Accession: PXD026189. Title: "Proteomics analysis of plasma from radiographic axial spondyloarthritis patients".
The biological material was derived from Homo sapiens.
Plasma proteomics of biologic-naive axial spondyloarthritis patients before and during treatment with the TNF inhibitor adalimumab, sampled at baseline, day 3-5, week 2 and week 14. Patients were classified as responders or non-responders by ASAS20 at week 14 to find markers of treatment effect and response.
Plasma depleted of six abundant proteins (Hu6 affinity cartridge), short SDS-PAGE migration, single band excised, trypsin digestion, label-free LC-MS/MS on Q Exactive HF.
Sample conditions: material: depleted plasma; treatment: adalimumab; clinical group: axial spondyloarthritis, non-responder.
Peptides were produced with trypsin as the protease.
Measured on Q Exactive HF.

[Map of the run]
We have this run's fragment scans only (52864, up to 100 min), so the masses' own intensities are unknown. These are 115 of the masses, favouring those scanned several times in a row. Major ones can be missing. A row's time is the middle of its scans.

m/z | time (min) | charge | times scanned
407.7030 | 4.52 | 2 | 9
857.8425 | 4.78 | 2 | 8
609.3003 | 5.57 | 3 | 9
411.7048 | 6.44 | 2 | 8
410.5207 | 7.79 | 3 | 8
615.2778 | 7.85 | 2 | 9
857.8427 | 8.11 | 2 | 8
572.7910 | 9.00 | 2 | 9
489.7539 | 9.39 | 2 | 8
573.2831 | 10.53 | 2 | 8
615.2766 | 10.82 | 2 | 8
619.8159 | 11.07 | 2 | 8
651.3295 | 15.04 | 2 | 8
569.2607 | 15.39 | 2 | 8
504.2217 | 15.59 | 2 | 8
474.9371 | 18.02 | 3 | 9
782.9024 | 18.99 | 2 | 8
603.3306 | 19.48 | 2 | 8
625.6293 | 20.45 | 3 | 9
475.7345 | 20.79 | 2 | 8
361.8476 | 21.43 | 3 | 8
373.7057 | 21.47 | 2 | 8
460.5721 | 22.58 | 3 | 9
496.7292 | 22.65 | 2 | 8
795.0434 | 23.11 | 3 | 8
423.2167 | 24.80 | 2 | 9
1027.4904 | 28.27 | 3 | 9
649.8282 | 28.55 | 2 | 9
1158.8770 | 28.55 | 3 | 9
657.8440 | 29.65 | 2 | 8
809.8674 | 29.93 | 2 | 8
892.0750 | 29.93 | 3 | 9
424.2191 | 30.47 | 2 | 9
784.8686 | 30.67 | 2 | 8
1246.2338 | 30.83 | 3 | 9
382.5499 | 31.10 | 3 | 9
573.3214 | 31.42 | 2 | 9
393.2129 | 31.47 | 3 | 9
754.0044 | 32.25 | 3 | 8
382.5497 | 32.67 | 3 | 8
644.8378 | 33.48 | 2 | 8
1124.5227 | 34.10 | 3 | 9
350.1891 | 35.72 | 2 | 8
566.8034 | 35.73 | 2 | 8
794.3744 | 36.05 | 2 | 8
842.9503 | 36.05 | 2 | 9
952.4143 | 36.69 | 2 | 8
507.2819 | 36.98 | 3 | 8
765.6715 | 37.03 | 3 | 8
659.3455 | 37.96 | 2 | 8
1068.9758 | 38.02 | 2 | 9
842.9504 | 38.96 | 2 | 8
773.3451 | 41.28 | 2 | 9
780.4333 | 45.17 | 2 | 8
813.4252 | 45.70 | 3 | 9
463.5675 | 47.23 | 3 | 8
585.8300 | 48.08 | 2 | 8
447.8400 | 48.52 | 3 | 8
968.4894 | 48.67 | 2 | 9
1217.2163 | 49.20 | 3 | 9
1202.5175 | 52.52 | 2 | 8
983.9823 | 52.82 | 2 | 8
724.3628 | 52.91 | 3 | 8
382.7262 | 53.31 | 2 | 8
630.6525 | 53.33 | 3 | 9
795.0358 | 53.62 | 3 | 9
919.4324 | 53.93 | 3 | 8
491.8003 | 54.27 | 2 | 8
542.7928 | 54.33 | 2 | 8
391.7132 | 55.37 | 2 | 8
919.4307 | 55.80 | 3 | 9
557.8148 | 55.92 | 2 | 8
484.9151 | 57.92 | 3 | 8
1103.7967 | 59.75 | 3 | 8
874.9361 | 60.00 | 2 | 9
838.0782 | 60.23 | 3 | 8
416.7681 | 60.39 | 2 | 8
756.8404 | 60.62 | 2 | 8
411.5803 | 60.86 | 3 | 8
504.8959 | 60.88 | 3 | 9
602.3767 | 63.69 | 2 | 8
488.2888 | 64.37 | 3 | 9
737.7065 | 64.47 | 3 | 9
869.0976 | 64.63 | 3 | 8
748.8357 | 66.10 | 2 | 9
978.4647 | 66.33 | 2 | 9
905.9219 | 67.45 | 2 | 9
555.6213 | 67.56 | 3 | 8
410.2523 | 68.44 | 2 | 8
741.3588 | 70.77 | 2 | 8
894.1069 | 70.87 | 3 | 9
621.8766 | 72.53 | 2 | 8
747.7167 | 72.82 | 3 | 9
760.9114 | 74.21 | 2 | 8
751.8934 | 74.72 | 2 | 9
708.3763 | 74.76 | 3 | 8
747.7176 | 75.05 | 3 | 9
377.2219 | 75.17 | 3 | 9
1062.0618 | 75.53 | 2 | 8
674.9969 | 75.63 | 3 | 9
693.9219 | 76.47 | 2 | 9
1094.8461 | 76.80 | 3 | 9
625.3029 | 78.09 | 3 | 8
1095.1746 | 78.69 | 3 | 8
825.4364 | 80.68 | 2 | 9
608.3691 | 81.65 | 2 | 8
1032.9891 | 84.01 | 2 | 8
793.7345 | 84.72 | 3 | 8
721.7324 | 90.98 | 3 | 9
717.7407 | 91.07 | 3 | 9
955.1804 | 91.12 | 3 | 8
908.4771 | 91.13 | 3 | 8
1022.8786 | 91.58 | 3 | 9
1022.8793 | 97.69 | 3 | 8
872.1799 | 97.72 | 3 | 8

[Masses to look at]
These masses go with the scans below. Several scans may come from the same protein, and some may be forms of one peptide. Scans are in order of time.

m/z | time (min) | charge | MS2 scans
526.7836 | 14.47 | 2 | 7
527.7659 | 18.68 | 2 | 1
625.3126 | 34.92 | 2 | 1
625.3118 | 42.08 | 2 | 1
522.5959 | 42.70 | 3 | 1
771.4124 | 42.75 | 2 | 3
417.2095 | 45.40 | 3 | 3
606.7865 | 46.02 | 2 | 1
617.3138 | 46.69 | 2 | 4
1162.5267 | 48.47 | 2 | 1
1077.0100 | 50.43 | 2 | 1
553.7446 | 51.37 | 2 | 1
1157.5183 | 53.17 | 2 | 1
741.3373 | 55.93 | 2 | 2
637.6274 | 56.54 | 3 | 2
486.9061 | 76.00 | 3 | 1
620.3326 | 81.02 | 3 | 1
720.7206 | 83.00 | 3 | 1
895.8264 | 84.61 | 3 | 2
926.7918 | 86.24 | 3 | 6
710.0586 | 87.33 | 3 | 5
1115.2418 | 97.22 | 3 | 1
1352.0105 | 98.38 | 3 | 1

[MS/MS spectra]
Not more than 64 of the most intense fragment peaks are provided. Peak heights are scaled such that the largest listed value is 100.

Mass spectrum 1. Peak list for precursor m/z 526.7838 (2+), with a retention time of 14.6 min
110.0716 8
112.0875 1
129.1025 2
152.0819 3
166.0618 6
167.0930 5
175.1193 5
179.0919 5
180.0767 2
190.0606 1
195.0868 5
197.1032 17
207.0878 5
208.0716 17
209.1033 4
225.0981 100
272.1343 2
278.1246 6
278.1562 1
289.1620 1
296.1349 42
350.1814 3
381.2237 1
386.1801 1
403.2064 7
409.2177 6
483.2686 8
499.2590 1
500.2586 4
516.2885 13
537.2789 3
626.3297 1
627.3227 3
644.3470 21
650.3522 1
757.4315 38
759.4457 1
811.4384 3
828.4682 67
Best hit: SHALQLNNR - 99%
What each peak is: 175.1193 y1 | 289.1620 y2 | 403.2064 y3 | 516.2885 y4 | 644.3470 y5 | 757.4315 y6 | 828.4682 y7 | 483.2686 y8++ | 225.0981 b2 | 296.1349 b3 | 409.2177 b4 | 537.2789 b5 | 272.1343 y2-NH3 | 386.1801 y3-NH3 | 499.2590 y4-NH3 | 627.3227 y5-NH3 | 811.4384 y7-NH3 | 207.0878 b2-H2O | 278.1246 b3-H2O | 197.1032 a2 | 381.2237 a4 | 209.1033 int HA | 110.0716 imm. H | 112.0875 imm. R-NH3

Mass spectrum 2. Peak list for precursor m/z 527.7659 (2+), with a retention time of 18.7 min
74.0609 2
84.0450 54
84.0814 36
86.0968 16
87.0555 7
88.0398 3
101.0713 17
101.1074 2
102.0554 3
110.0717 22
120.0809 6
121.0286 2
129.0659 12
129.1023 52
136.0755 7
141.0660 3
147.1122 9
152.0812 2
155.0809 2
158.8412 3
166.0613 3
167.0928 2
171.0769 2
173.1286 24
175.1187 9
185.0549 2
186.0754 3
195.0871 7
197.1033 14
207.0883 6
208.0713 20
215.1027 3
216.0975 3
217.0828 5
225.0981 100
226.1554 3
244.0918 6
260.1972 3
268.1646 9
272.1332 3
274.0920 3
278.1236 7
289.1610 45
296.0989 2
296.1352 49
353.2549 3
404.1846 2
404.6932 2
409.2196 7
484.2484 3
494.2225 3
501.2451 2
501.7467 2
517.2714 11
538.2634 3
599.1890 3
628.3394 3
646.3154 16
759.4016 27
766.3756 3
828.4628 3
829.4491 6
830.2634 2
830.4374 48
Relative to scan 1, the neutral mass is about 1.96 Da heavier. The peaks in common include scan 1's b2, b3, b4, y1 and y2. Moved by the same mass, divided by the ion's charge: scan 1's y5 to 646.3154, y6 to 759.4016, y7 to 830.4374, y8++ to 484.2484.
Best hit: SHALQ(deam)LN(deam)NR - 99%
What each peak is: 175.1187 y1 | 289.1610 y2 | 404.1846 y3 | 517.2714 y4 | 646.3154 y5 | 759.4016 y6 | 830.4374 y7 | 484.2484 y8++ | 225.0981 b2 | 296.1352 b3 | 409.2196 b4 | 538.2634 b5 | 766.3756 b7 | 272.1332 y2-NH3 | 207.0883 b2-H2O | 278.1236 b3-H2O | 197.1033 a2 | 86.0968 imm. L/I | 87.0555 imm. N | 110.0717 imm. H

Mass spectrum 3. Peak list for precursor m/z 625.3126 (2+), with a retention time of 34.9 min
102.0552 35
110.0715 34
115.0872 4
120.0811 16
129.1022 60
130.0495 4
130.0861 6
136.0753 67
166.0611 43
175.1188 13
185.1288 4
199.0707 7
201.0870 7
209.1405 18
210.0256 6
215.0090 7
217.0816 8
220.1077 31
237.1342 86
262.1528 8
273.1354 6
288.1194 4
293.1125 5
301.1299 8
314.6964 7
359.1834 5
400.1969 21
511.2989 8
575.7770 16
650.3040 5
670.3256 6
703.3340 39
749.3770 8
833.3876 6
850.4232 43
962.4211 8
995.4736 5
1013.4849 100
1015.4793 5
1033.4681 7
Best hit: VHYTVC(cam)IW(ox)R - 75%
What each peak is: 175.1188 y1 | 650.3040 y4 | 749.3770 y5 | 850.4232 y6 | 1013.4849 y7 | 575.7770 y8++ | 237.1342 b2 | 400.1969 b3 | 359.1834 y2-H2O | 995.4736 y7-H2O | 209.1405 a2 | 273.1354 int HY-CO | 301.1299 int HY | 110.0715 imm. H | 136.0753 imm. Y

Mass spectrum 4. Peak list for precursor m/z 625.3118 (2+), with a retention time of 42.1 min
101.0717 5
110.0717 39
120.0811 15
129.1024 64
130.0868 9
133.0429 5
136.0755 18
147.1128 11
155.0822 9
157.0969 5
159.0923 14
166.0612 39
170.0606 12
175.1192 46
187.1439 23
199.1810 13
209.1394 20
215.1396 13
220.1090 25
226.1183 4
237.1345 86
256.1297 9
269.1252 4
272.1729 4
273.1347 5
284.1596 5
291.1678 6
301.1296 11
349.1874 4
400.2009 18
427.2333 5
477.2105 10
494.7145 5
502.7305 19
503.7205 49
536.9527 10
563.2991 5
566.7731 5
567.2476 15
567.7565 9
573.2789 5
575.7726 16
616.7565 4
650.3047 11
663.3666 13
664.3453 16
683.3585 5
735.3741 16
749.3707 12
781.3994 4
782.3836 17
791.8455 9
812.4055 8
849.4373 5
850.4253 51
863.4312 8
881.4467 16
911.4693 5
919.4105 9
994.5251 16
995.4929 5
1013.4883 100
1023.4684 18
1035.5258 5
Best hit: VHYTVC(cam)IW(ox)R - 75%
What each peak is: 175.1192 y1 | 650.3047 y4 | 749.3707 y5 | 850.4253 y6 | 1013.4883 y7 | 575.7726 y8++ | 237.1345 b2 | 400.2009 b3 | 995.4929 y7-H2O | 566.7731 y8-H2O++ | 209.1394 a2 | 273.1347 int HY-CO | 301.1296 int HY | 110.0717 imm. H | 133.0429 imm. C(cam) | 136.0755 imm. Y | 159.0923 imm. W

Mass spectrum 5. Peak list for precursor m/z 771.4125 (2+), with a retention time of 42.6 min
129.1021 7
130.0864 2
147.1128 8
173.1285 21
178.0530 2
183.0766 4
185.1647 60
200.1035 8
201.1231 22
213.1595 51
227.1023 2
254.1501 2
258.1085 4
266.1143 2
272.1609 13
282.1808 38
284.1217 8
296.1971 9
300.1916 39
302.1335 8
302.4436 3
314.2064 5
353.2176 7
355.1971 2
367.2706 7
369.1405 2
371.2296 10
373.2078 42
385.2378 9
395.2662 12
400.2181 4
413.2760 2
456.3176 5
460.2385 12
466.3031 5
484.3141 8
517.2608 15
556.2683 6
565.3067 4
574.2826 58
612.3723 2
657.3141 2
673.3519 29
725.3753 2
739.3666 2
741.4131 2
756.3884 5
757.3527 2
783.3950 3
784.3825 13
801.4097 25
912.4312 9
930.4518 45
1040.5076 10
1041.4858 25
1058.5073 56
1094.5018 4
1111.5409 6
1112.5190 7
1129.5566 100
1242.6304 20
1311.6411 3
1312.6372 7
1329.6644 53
Best hit: VLSLAQEQVGGSPEK - 99%
What each peak is: 147.1128 y1 | 373.2078 y3 | 460.2385 y4 | 517.2608 y5 | 574.2826 y6 | 673.3519 y7 | 801.4097 y8 | 930.4518 y9 | 1058.5073 y10 | 1129.5566 y11 | 1242.6304 y12 | 1329.6644 y13 | 213.1595 b2 | 300.1916 b3 | 413.2760 b4 | 484.3141 b5 | 612.3723 b6 | 741.4131 b7 | 129.1021 y1-H2O | 130.0864 y1-NH3 | 355.1971 y3-H2O | 556.2683 y6-H2O | 783.3950 y8-H2O | 784.3825 y8-NH3 | 1040.5076 y10-H2O | 1041.4858 y10-NH3 | 1111.5409 y11-H2O | 1112.5190 y11-NH3 | 1311.6411 y13-H2O | 1312.6372 y13-NH3 | 282.1808 b3-H2O | 395.2662 b4-H2O | 466.3031 b5-H2O | 185.1647 a2 | 456.3176 a5 | 173.1285 int LS-CO | 200.1035 int AQ | 201.1231 int LS | 227.1023 int PE | 254.1501 int SLA-H2O | 258.1085 int QE | 272.1609 int SLA | 296.1971 int LSL-H2O | 314.2064 int LSL | 400.2181 int SLAQ

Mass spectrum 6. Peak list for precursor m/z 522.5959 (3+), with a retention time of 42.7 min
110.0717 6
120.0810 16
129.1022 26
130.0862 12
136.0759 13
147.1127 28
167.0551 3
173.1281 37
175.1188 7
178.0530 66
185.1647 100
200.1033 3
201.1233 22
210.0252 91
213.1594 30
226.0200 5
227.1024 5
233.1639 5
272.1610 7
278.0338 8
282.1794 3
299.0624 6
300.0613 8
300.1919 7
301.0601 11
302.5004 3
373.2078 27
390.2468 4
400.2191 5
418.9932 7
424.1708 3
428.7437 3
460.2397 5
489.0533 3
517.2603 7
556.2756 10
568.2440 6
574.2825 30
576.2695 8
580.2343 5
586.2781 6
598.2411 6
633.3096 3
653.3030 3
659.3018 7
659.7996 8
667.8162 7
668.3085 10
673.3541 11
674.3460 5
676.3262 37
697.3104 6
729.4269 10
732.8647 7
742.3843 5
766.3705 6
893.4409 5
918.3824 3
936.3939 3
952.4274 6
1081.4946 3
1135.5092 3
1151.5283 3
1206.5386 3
Compared with scan 5, the neutral mass is about 23.96 Da heavier. Recurring here: scan 5's b2, b3, y1, y3, y4, y5, y6 and y7.
Best hit: VLSLAQEQVGGSPEK plus an aluminium ion in place of three protons (+23.958 Da), site not determined - 90%
What each peak is: 147.1127 y1 | 373.2078 y3 | 460.2397 y4 | 517.2603 y5 | 574.2825 y6 | 673.3541 y7 | 213.1594 b2 | 300.1919 b3 | 129.1022 y1-H2O | 130.0862 y1-NH3 | 556.2756 y6-H2O | 936.3939 y9-H2O | 668.3085 y13-H2O++ | 282.1794 b3-H2O | 185.1647 a2 | 272.1610 int SLA | 400.2191 int SLAQ

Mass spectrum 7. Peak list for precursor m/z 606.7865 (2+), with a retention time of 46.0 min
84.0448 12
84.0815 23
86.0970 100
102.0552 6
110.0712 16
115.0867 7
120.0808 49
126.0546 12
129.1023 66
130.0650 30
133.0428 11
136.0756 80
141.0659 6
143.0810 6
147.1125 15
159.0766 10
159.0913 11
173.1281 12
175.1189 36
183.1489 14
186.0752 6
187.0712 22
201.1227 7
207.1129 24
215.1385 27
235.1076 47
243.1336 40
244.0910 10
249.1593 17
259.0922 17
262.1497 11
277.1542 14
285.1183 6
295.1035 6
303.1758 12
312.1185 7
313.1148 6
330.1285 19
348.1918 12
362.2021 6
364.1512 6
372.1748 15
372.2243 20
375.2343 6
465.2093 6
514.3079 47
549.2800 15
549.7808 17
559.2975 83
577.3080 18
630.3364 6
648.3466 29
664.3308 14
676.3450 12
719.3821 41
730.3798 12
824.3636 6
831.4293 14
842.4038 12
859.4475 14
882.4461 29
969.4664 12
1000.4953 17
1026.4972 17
Best hit: ADGSYAAW(ox)LSR - 90%
What each peak is: 175.1189 y1 | 262.1497 y2 | 375.2343 y3 | 577.3080 y4 | 648.3466 y5 | 719.3821 y6 | 882.4461 y7 | 1026.4972 y9 | 187.0712 b2 | 244.0910 b3 | 559.2975 y4-H2O | 630.3364 y5-H2O | 313.1148 b4-H2O | 159.0766 a2 | 115.0867 int AA-CO | 143.0810 int AA | 173.1281 int LS-CO | 201.1227 int LS | 207.1129 int YA-CO | 235.1076 int YA | 86.0970 imm. L/I | 136.0756 imm. Y | 159.0913 imm. W

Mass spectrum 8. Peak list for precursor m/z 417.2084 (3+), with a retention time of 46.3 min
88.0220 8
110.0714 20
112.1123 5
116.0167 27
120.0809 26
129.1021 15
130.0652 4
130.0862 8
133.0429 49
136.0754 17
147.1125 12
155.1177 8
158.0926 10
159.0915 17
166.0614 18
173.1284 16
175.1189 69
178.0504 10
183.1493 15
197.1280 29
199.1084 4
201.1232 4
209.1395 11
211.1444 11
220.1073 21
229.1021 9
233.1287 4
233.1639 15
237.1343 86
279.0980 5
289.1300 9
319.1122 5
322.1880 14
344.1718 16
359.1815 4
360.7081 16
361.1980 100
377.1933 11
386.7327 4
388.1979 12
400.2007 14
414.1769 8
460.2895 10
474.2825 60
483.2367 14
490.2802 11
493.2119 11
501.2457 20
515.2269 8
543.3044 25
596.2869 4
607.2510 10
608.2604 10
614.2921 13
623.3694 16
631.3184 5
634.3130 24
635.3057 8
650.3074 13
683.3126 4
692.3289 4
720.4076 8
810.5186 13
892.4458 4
Best hit: VHYTVC(cam)IW(ox)R - 40%
What each peak is: 175.1189 y1 | 377.1933 y2 | 490.2802 y3 | 650.3074 y4 | 237.1343 b2 | 400.2007 b3 | 501.2457 b4 | 158.0926 y1-NH3 | 359.1815 y2-H2O | 483.2367 b4-H2O | 209.1395 a2 | 110.0714 imm. H | 133.0429 imm. C(cam) | 136.0754 imm. Y | 159.0915 imm. W

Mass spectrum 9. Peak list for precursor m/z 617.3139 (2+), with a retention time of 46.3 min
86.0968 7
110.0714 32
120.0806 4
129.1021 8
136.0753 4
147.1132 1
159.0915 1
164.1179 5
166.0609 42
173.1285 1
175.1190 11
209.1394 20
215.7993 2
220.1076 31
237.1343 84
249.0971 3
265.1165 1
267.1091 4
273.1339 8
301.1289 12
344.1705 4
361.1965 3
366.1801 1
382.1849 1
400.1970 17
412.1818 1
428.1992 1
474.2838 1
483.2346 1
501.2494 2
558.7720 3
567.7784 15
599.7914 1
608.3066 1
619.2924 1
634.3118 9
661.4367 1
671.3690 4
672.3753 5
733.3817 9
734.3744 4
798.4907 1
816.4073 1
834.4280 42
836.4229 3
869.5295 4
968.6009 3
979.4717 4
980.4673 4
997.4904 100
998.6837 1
Best hit: VHYTVC(cam)IWR - 99%
What each peak is: 175.1190 y1 | 361.1965 y2 | 474.2838 y3 | 634.3118 y4 | 733.3817 y5 | 834.4280 y6 | 997.4904 y7 | 567.7784 y8++ | 237.1343 b2 | 400.1970 b3 | 501.2494 b4 | 344.1705 y2-NH3 | 979.4717 y7-H2O | 980.4673 y7-NH3 | 558.7720 y8-H2O++ | 382.1849 b3-H2O | 483.2346 b4-H2O | 209.1394 a2 | 608.3066 precursor-H2O++ | 265.1165 int YT | 273.1339 int HY-CO | 301.1289 int HY | 86.0968 imm. L/I | 110.0714 imm. H | 136.0753 imm. Y | 159.0915 imm. W

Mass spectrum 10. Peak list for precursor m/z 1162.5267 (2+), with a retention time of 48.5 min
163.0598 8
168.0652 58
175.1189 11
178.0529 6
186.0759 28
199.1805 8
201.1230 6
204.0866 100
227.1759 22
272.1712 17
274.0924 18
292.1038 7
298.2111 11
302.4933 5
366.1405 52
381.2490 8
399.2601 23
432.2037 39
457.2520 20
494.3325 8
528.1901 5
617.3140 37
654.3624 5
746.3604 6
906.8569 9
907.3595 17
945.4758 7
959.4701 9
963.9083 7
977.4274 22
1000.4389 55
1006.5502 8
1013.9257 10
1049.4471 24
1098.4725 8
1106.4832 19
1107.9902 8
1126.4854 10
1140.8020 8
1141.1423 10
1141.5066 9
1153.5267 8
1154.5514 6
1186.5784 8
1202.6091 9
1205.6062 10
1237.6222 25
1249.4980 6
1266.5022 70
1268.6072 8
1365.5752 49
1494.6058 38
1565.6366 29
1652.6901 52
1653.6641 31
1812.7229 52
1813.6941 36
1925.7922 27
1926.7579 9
Best hit: LLATLC(cam)SAEVC(cam)Q(deam)C(cam)AEGKC(cam)PR - 99%
What each peak is: 175.1189 y1 | 272.1712 y2 | 432.2037 y3 | 617.3140 y5 | 746.3604 y6 | 977.4274 y8 | 1106.4832 y9 | 1266.5022 y10 | 1365.5752 y11 | 1494.6058 y12 | 1565.6366 y13 | 1652.6901 y14 | 1812.7229 y15 | 906.8569 y15++ | 1925.7922 y16 | 1013.9257 y17++ | 1049.4471 y18++ | 227.1759 b2 | 298.2111 b3 | 399.2601 b4 | 959.4701 b9 | 1249.4980 y10-NH3 | 381.2490 b4-H2O | 494.3325 b5-H2O | 654.3624 b6-H2O | 199.1805 a2 | 1153.5267 precursor-H2O++ | 907.3595 y15++ M+1

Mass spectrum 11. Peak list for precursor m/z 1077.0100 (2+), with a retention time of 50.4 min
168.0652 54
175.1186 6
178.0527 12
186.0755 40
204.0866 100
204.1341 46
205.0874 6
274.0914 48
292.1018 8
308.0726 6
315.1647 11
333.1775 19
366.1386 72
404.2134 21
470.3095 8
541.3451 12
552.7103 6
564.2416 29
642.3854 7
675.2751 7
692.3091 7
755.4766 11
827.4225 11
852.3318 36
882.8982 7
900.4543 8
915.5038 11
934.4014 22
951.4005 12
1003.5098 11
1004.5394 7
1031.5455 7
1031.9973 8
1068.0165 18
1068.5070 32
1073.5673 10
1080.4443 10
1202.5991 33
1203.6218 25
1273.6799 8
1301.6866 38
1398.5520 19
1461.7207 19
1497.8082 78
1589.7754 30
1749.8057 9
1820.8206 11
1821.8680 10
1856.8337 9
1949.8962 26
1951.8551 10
Best hit: SRLLATLC(cam)SAEVC(cam)QC(cam)AEGK - 99%
What each peak is: 204.1341 y2 | 333.1775 y3 | 404.2134 y4 | 564.2416 y5 | 692.3091 y6 | 852.3318 y7 | 951.4005 y8 | 1080.4443 y9 | 1398.5520 y12 | 470.3095 b4 | 541.3451 b5 | 642.3854 b6 | 755.4766 b7 | 915.5038 b8 | 1073.5673 b10 | 1202.5991 b11 | 1301.6866 b12 | 1461.7207 b13 | 1589.7754 b14 | 1749.8057 b15 | 1820.8206 b16 | 1949.8962 b17 | 315.1647 y3-H2O | 675.2751 y6-NH3 | 1068.0165 precursor-H2O++ | 1068.5070 precursor-NH3++

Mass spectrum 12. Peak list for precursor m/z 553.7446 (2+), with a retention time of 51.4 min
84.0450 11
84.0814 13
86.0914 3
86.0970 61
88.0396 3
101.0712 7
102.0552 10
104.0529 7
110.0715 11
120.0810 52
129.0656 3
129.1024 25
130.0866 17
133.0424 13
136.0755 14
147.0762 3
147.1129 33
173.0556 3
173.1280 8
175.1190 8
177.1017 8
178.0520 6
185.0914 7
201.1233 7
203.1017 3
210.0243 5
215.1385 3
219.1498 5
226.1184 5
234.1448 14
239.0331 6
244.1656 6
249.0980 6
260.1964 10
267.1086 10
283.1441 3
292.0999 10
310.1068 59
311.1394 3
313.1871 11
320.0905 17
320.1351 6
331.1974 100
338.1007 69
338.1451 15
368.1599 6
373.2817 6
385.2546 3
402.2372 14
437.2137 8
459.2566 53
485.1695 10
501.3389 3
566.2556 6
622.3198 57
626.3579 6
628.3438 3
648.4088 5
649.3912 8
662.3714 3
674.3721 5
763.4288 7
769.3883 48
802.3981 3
Best hit: C(triox)SVFYGAPSK - 85%
What each peak is: 147.1129 y1 | 234.1448 y2 | 331.1974 y3 | 402.2372 y4 | 459.2566 y5 | 622.3198 y6 | 769.3883 y7 | 239.0331 b2 | 338.1007 b3 | 485.1695 b4 | 129.1024 y1-H2O | 130.0866 y1-NH3 | 313.1871 y3-H2O | 320.0905 b3-H2O | 310.1068 a3 | 101.0712 int GA-CO | 129.0656 int GA | 185.0914 int PS | 226.1184 int GAP | 283.1441 int FY-CO | 311.1394 int FY | 368.1599 int FYG | 84.0814 imm. K-NH3 | 120.0810 imm. F | 136.0755 imm. Y

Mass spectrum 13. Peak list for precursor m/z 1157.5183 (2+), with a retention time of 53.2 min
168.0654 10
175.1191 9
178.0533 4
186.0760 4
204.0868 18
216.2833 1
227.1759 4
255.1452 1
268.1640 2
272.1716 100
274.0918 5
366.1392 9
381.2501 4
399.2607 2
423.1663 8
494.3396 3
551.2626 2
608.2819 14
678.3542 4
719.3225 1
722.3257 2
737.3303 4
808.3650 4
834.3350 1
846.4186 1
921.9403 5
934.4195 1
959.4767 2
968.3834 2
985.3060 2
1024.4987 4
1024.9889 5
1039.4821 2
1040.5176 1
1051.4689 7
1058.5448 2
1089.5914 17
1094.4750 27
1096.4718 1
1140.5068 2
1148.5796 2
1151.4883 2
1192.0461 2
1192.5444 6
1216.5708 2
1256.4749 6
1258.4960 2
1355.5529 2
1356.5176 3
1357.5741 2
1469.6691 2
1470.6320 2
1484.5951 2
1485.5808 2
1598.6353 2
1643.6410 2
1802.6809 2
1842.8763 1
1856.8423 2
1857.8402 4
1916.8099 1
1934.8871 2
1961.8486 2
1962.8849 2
Relative to scan 10, this peptide measures about 10.02 Da lighter. Recurring here: scan 10's b2, b4, b9, y1 and y2. Shifted by that mass: scan 10's y10 to 1256.4749, y11 to 1355.5529, y12 to 1484.5951, y15 to 1802.6809.
Best hit: LLATLC(cam)SAEVC(cam)QC(cam)AEGKC(triox)PR - 90%
What each peak is: 175.1191 y1 | 272.1716 y2 | 423.1663 y3 | 551.2626 y4 | 608.2819 y5 | 737.3303 y6 | 808.3650 y7 | 968.3834 y8 | 1256.4749 y10 | 1355.5529 y11 | 1484.5951 y12 | 1802.6809 y15 | 227.1759 b2 | 399.2607 b4 | 959.4767 b9 | 1058.5448 b10 | 255.1452 y2-NH3 | 719.3225 y6-H2O | 381.2501 b4-H2O | 494.3396 b5-H2O

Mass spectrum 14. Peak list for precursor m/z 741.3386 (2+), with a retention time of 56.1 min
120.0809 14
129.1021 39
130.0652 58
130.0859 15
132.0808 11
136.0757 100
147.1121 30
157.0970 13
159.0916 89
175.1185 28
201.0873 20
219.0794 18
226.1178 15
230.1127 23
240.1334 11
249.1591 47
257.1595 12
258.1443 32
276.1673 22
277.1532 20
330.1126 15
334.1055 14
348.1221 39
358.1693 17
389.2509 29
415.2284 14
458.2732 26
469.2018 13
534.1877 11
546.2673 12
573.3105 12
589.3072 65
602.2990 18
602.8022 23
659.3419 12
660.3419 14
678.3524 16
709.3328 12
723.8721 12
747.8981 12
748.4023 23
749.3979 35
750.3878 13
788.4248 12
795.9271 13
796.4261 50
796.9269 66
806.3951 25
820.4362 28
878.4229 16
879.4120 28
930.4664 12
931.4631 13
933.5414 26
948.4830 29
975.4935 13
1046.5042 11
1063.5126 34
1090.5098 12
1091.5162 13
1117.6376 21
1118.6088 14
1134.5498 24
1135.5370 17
Best hit: AEM(ox)ADQAAAW(diox)LTR - 90%
What each peak is: 175.1185 y1 | 276.1673 y2 | 389.2509 y3 | 678.3524 y5 | 749.3979 y6 | 820.4362 y7 | 948.4830 y8 | 1063.5126 y9 | 1134.5498 y10 | 201.0873 b2 | 348.1221 b3 | 534.1877 b5 | 589.3072 y4-H2O | 660.3419 y5-H2O | 930.4664 y8-H2O | 931.4631 y8-NH3 | 1046.5042 y9-NH3 | 330.1126 b3-H2O | 334.1055 int M(ox)AD | 159.0916 imm. W

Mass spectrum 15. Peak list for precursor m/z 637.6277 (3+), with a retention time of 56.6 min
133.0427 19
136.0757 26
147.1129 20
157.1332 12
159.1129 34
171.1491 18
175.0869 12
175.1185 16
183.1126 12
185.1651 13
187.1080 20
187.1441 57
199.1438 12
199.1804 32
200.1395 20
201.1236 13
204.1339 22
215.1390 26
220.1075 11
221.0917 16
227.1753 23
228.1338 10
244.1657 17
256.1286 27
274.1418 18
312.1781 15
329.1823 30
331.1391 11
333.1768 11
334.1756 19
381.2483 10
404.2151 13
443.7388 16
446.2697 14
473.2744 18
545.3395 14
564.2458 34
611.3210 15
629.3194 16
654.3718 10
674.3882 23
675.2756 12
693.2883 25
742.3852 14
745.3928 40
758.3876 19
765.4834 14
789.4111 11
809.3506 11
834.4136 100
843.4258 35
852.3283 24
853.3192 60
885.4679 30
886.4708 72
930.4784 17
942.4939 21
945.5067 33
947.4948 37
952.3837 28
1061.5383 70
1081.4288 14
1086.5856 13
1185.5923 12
Relative to scan 10, this peptide measures about 413.18 Da lighter. The peaks in common include that scan's b2. Moved by the same mass: scan 10's y5 to 204.1339 (y2 here), y6 to 333.1768 (y3 here), y8 to 564.2458 (y5 here), y10 to 853.3192 (y7 here), y11 to 952.3837 (y8 here).
Best hit: LLATLC(cam)SAEVC(cam)Q(deam)C(cam)AEGK - 99%
What each peak is: 147.1129 y1 | 204.1339 y2 | 333.1768 y3 | 404.2151 y4 | 564.2458 y5 | 693.2883 y6 | 853.3192 y7 | 952.3837 y8 | 1081.4288 y9 | 227.1753 b2 | 187.1080 y2-NH3 | 675.2756 y6-H2O | 381.2483 b4-H2O | 199.1804 a2 | 133.0427 imm. C(cam)

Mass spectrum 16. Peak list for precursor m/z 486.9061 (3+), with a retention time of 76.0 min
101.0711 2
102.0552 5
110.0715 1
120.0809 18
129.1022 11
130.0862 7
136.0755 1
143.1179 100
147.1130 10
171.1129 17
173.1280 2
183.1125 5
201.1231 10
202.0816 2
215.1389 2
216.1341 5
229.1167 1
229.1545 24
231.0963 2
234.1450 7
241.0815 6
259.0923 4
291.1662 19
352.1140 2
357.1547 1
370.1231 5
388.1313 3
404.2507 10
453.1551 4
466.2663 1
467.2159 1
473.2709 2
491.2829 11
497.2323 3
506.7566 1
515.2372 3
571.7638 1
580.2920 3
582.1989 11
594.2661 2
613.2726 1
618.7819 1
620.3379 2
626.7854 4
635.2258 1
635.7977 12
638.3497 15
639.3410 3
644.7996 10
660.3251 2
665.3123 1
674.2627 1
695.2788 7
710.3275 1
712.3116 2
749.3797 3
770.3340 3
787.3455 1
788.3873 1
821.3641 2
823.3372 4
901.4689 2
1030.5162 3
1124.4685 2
Best hit: unknown

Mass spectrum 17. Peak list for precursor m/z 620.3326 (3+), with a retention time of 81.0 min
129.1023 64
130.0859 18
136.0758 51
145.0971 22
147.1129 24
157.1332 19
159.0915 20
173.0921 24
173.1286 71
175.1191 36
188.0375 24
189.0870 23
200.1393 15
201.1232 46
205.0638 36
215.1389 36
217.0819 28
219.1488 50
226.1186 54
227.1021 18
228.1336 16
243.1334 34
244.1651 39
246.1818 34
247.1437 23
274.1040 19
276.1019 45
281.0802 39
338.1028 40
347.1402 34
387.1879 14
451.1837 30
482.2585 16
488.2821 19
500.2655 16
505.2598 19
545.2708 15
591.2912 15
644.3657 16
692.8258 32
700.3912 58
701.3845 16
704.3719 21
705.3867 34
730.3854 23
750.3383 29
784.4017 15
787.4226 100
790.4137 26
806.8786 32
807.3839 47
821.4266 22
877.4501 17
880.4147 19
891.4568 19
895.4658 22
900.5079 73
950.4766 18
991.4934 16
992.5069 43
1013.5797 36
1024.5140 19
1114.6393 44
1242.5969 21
Best hit: SGMAIADVTLLSGFHALR - 90%
What each peak is: 175.1191 y1 | 700.3912 y6 | 787.4226 y7 | 900.5079 y8 | 1114.6393 y10 | 276.1019 b3 | 347.1402 b4 | 387.1879 int ADVT

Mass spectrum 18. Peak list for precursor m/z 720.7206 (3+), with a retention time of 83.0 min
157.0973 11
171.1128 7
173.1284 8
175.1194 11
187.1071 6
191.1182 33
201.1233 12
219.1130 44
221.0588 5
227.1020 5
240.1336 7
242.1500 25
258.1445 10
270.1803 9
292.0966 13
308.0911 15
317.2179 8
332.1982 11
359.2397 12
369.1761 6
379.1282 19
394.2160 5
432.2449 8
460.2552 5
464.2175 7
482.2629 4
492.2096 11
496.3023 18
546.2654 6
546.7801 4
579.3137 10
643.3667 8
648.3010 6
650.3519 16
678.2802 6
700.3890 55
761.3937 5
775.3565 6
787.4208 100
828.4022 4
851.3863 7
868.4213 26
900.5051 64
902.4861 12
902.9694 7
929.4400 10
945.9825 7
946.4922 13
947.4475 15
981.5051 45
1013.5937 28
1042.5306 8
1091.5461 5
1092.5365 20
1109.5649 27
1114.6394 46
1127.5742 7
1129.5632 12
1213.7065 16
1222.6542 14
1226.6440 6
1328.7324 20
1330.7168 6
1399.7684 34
Relative to scan 17, this peptide measures about 301.16 Da heavier. Shared peaks include that scan's y1, y6, y7, y8 and y10. Moved by the same mass: that scan's b4 to 648.3010 (b7 here).
Best hit: VGLSGM(diox)AIADVTLLSGFHALR - 85%
What each peak is: 175.1194 y1 | 359.2397 y3 | 496.3023 y4 | 643.3667 y5 | 700.3890 y6 | 787.4208 y7 | 394.2160 y7++ | 900.5051 y8 | 1013.5937 y9 | 1114.6394 y10 | 1213.7065 y11 | 1328.7324 y12 | 1399.7684 y13 | 902.4861 y17++ | 945.9825 y18++ | 157.0973 b2 | 270.1803 b3 | 648.3010 b7 | 761.3937 b8 | 947.4475 b10 | 929.4400 b10-H2O | 1129.5632 b12-H2O | 171.1128 int GL | 173.1284 int LS-CO | 201.1233 int LS | 221.0588 int GM(diox) | 240.1336 int GLS-H2O | 258.1445 int GLS | 292.0966 int GM(diox)A | 308.0911 int SGM(diox) | 379.1282 int SGM(diox)A | 946.4922 y18++ M+1

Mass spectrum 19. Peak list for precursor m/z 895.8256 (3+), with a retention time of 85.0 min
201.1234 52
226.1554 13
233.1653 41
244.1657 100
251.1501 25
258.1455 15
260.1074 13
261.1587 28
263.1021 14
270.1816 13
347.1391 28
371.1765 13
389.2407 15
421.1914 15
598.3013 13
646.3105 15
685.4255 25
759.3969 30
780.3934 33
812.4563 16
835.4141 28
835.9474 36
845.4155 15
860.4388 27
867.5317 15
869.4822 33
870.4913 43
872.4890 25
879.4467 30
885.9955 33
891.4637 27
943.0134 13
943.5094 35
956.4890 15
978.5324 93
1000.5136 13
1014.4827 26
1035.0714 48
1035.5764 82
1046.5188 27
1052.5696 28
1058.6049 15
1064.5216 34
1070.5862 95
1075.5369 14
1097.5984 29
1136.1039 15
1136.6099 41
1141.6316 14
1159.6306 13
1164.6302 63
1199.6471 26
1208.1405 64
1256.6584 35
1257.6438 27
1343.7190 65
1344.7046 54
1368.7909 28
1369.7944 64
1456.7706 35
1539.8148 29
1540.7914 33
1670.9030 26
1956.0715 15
Best hit: VGLSGMAIADVTLLSGFHALRADLEK picked at isotope +1 - 99%
What each peak is: 389.2407 y3 | 1052.5696 y9 | 1199.6471 y10 | 1256.6584 y11 | 1343.7190 y12 | 1456.7706 y13 | 1670.9030 y15 | 943.0134 y17++ | 1956.0715 y18 | 978.5324 y18++ | 1035.0714 y19++ | 1070.5862 y20++ | 1136.1039 y21++ | 1164.6302 y22++ | 1208.1405 y23++ | 270.1816 b3 | 258.1455 y2-H2O | 1035.5764 y9-NH3 | 598.3013 b7-H2O | 260.1074 int GMA | 347.1391 int SGMA | 943.5094 y17++ M+1 | 1136.6099 y21++ M+1

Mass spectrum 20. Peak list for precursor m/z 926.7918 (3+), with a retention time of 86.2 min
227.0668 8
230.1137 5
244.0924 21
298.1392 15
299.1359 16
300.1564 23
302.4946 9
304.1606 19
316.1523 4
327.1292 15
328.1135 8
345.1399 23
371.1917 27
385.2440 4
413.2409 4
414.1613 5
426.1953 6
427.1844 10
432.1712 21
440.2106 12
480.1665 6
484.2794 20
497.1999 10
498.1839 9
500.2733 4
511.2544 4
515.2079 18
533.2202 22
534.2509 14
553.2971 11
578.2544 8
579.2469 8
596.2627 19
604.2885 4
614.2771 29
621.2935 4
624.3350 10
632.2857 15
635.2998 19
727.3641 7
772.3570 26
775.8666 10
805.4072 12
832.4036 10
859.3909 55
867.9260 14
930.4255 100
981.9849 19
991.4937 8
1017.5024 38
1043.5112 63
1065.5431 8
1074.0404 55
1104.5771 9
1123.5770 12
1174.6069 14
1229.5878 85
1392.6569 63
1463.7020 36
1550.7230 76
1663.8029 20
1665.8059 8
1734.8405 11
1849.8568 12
Best hit: STQDTVIALDALSAYWIASHTTEER - 99%
What each peak is: 304.1606 y2 | 534.2509 y4 | 635.2998 y5 | 772.3570 y6 | 859.3909 y7 | 930.4255 y8 | 1043.5112 y9 | 1229.5878 y10 | 1392.6569 y11 | 1463.7020 y12 | 1550.7230 y13 | 775.8666 y13++ | 1663.8029 y14 | 832.4036 y14++ | 1734.8405 y15 | 867.9260 y15++ | 1849.8568 y16 | 981.9849 y17++ | 1017.5024 y18++ | 1074.0404 y19++ | 1123.5770 y20++ | 432.1712 b4 | 533.2202 b5 | 632.2857 b6 | 299.1359 b3-H2O | 414.1613 b4-H2O | 515.2079 b5-H2O | 614.2771 b6-H2O | 727.3641 b7-H2O | 604.2885 a6 | 230.1137 int TQ | 244.0924 int QD | 298.1392 int DTV-H2O | 300.1564 int ALD | 316.1523 int DTV | 327.1292 int TQD-H2O | 345.1399 int TQD | 371.1917 int ALDA | 385.2440 int TVIA | 413.2409 int IALD

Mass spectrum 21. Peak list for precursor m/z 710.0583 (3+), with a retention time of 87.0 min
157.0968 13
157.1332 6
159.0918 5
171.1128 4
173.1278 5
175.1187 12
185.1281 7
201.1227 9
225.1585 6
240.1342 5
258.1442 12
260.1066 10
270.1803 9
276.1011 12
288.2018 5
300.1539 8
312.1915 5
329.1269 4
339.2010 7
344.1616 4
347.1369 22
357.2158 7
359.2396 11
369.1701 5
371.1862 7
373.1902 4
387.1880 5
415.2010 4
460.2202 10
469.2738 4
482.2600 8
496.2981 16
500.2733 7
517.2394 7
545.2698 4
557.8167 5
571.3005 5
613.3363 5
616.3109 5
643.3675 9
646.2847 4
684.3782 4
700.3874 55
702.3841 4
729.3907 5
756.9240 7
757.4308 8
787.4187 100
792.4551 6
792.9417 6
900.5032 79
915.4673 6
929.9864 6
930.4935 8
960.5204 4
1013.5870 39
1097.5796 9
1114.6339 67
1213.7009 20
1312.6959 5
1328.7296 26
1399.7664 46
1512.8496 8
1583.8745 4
Against scan 18, the neutral mass is about 31.99 Da lighter. Shared peaks include that scan's y6, y7, y8, y9, y10, y11, y12 and y13. Shifted by that mass, divided by the ion's charge: that scan's b7 to 616.3109, b8 to 729.3907, y18++ to 929.9864.
Best hit: VGLSGMAIADVTLLSGFHALR - 99%
What each peak is: 175.1187 y1 | 288.2018 y2 | 359.2396 y3 | 496.2981 y4 | 643.3675 y5 | 700.3874 y6 | 787.4187 y7 | 900.5032 y8 | 1013.5870 y9 | 1114.6339 y10 | 557.8167 y10++ | 1213.7009 y11 | 1328.7296 y12 | 1399.7664 y13 | 1512.8496 y14 | 756.9240 y14++ | 1583.8745 y15 | 929.9864 y18++ | 157.0968 b2 | 270.1803 b3 | 357.2158 b4 | 545.2698 b6 | 616.3109 b7 | 729.3907 b8 | 339.2010 b4-H2O | 157.1332 int AI-CO | 171.1128 int GL | 173.1278 int LS-CO | 185.1281 int AI | 201.1227 int LS | 240.1342 int GLS-H2O | 258.1442 int GLS | 260.1066 int GMA | 276.1011 int SGM | 300.1539 int IAD | 347.1369 int SGMA | 373.1902 int GMAI | 387.1880 int ADVT | 757.4308 y14++ M+1 | 930.4935 y18++ M+1

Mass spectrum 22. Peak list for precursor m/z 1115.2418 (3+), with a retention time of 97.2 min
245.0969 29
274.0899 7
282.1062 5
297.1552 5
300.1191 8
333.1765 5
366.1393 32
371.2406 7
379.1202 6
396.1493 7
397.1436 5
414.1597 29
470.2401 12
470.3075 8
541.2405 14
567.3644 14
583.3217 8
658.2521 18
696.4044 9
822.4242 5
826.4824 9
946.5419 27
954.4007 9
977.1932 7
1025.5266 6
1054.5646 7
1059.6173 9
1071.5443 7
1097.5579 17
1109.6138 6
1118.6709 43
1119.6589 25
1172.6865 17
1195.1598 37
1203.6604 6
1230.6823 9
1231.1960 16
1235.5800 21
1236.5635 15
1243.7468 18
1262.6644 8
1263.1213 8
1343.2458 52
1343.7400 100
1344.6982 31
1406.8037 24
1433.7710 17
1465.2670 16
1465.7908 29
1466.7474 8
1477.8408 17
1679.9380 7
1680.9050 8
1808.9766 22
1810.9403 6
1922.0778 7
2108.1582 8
Best hit: NPSDPM(ox)PQAPALWIETTAYALLHLLLHEGK picked at isotope +1 - 90%
What each peak is: 333.1765 y3 | 470.2401 y4 | 583.3217 y5 | 696.4044 y6 | 946.5419 y8 | 1059.6173 y9 | 1243.7468 y11 | 1406.8037 y12 | 1477.8408 y13 | 1679.9380 y15 | 1808.9766 y16 | 1922.0778 y17 | 2108.1582 y18 | 1054.5646 y18++ | 1195.1598 y21++ | 1230.6823 y22++ | 1343.2458 y24++ | 1465.2670 y26++ | 414.1597 b4 | 658.2521 b6 | 954.4007 b9 | 1235.5800 b12 | 282.1062 b3-NH3 | 396.1493 b4-H2O | 245.0969 int PM(ox) | 297.1552 int PQA | 300.1191 int PSD | 541.2405 int PM(ox)PQA | 1343.7400 y24++ M+1

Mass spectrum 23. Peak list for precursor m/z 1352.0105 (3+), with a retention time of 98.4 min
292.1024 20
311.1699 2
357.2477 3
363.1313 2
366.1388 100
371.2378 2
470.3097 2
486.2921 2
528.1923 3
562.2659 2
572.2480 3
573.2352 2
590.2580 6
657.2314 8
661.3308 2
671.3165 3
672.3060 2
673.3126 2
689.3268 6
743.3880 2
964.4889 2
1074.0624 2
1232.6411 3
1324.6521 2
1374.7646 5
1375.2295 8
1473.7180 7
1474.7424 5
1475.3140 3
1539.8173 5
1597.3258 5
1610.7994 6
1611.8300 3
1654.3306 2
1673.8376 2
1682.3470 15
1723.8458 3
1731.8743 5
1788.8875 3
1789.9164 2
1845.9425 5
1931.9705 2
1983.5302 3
Best hit: SM(ox)QGGLVGNDETVALTAFVTIALHHGLAVFQ(deam)DEGAEPLK picked at isotope +1 - 85%
What each peak is: 357.2477 y3 | 486.2921 y4 | 743.3880 y7 | 1474.7424 y14 | 1611.8300 y15 | 1074.0624 y20++ | 1232.6411 y23++ | 1475.3140 y28++ | 1539.8173 y29++ | 1597.3258 y30++ | 1654.3306 y31++ | 1845.9425 y36++ | 1983.5302 y38++ | 363.1313 b3 | 590.2580 b6 | 689.3268 b7 | 1375.2295 b27++ | 1673.8376 y32-H2O++ | 1723.8458 y33-NH3++ | 572.2480 b6-H2O | 573.2352 b6-NH3 | 671.3165 b7-H2O | 672.3060 b7-NH3 | 562.2659 a6 | 661.3308 a7 | 673.3126 b7-NH3 M+1

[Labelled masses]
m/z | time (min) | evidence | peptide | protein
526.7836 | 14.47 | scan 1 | SHALQLNNR | C4B (or a close relative)
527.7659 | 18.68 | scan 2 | SHALQ(deam)LN(deam)NR | C4B (or a close relative)
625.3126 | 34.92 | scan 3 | VHYTVC(cam)IW(ox)R (uncertain) | C4B (or a close relative), if the peptide is right
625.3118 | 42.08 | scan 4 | VHYTVC(cam)IW(ox)R (uncertain) | C4B (or a close relative), if the peptide is right
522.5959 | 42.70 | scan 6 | VLSLAQEQVGGSPEK plus an aluminium ion in place of three protons (+23.958 Da), site not determined | C4B (or a close relative)
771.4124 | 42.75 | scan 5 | VLSLAQEQVGGSPEK | C4B (or a close relative)
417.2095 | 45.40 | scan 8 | VHYTVC(cam)IW(ox)R (only a guess) | C4B (or a close relative), if the peptide is right
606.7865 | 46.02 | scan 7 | ADGSYAAW(ox)LSR | C4B (or a close relative)
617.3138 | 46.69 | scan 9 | VHYTVC(cam)IWR | C4B (or a close relative)
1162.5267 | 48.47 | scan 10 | LLATLC(cam)SAEVC(cam)Q(deam)C(cam)AEGKC(cam)PR | C4B (or a close relative)
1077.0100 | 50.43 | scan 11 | SRLLATLC(cam)SAEVC(cam)QC(cam)AEGK | C4B (or a close relative)
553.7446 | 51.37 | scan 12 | C(triox)SVFYGAPSK | C4B (or a close relative)
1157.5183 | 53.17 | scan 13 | LLATLC(cam)SAEVC(cam)QC(cam)AEGKC(triox)PR | C4B (or a close relative)
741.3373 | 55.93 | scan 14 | AEM(ox)ADQAAAW(diox)LTR | C4B
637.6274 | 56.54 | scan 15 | LLATLC(cam)SAEVC(cam)Q(deam)C(cam)AEGK | C4B (or a close relative)
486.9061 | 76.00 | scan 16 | not assigned | -
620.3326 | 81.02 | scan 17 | SGMAIADVTLLSGFHALR | C4B (or a close relative)
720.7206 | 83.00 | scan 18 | VGLSGM(diox)AIADVTLLSGFHALR | C4B (or a close relative)
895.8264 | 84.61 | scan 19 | VGLSGMAIADVTLLSGFHALRADLEK picked at isotope +1 | C4B (or a close relative)
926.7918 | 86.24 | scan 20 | STQDTVIALDALSAYWIASHTTEER | C4B (or a close relative)
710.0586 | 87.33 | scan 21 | VGLSGMAIADVTLLSGFHALR | C4B (or a close relative)
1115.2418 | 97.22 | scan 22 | NPSDPM(ox)PQAPALWIETTAYALLHLLLHEGK picked at isotope +1 | C4B (or a close relative)
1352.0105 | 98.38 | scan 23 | SM(ox)QGGLVGNDETVALTAFVTIALHHGLAVFQ(deam)DEGAEPLK picked at isotope +1 | C4B (or a close relative)

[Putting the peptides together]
- Scans 1, 2, 5, 6, 7, 9, 10, 11, 12, 13, 14, 15, 17, 18, 19, 20, 21, 22 and 23: 15 peptides of Complement C4-B (C4B, P0C0L5). These scans cover residues 1062-1072, 1085-1099, 1127-1165, 1249-1291, 1301-1325, 1341-1349, 1466-1474, 1478-1503 and 1566-1597 of its 1744 residues. 14 of the peptides could also come from a close relative. Scans 3, 4 and 8 may belong here too.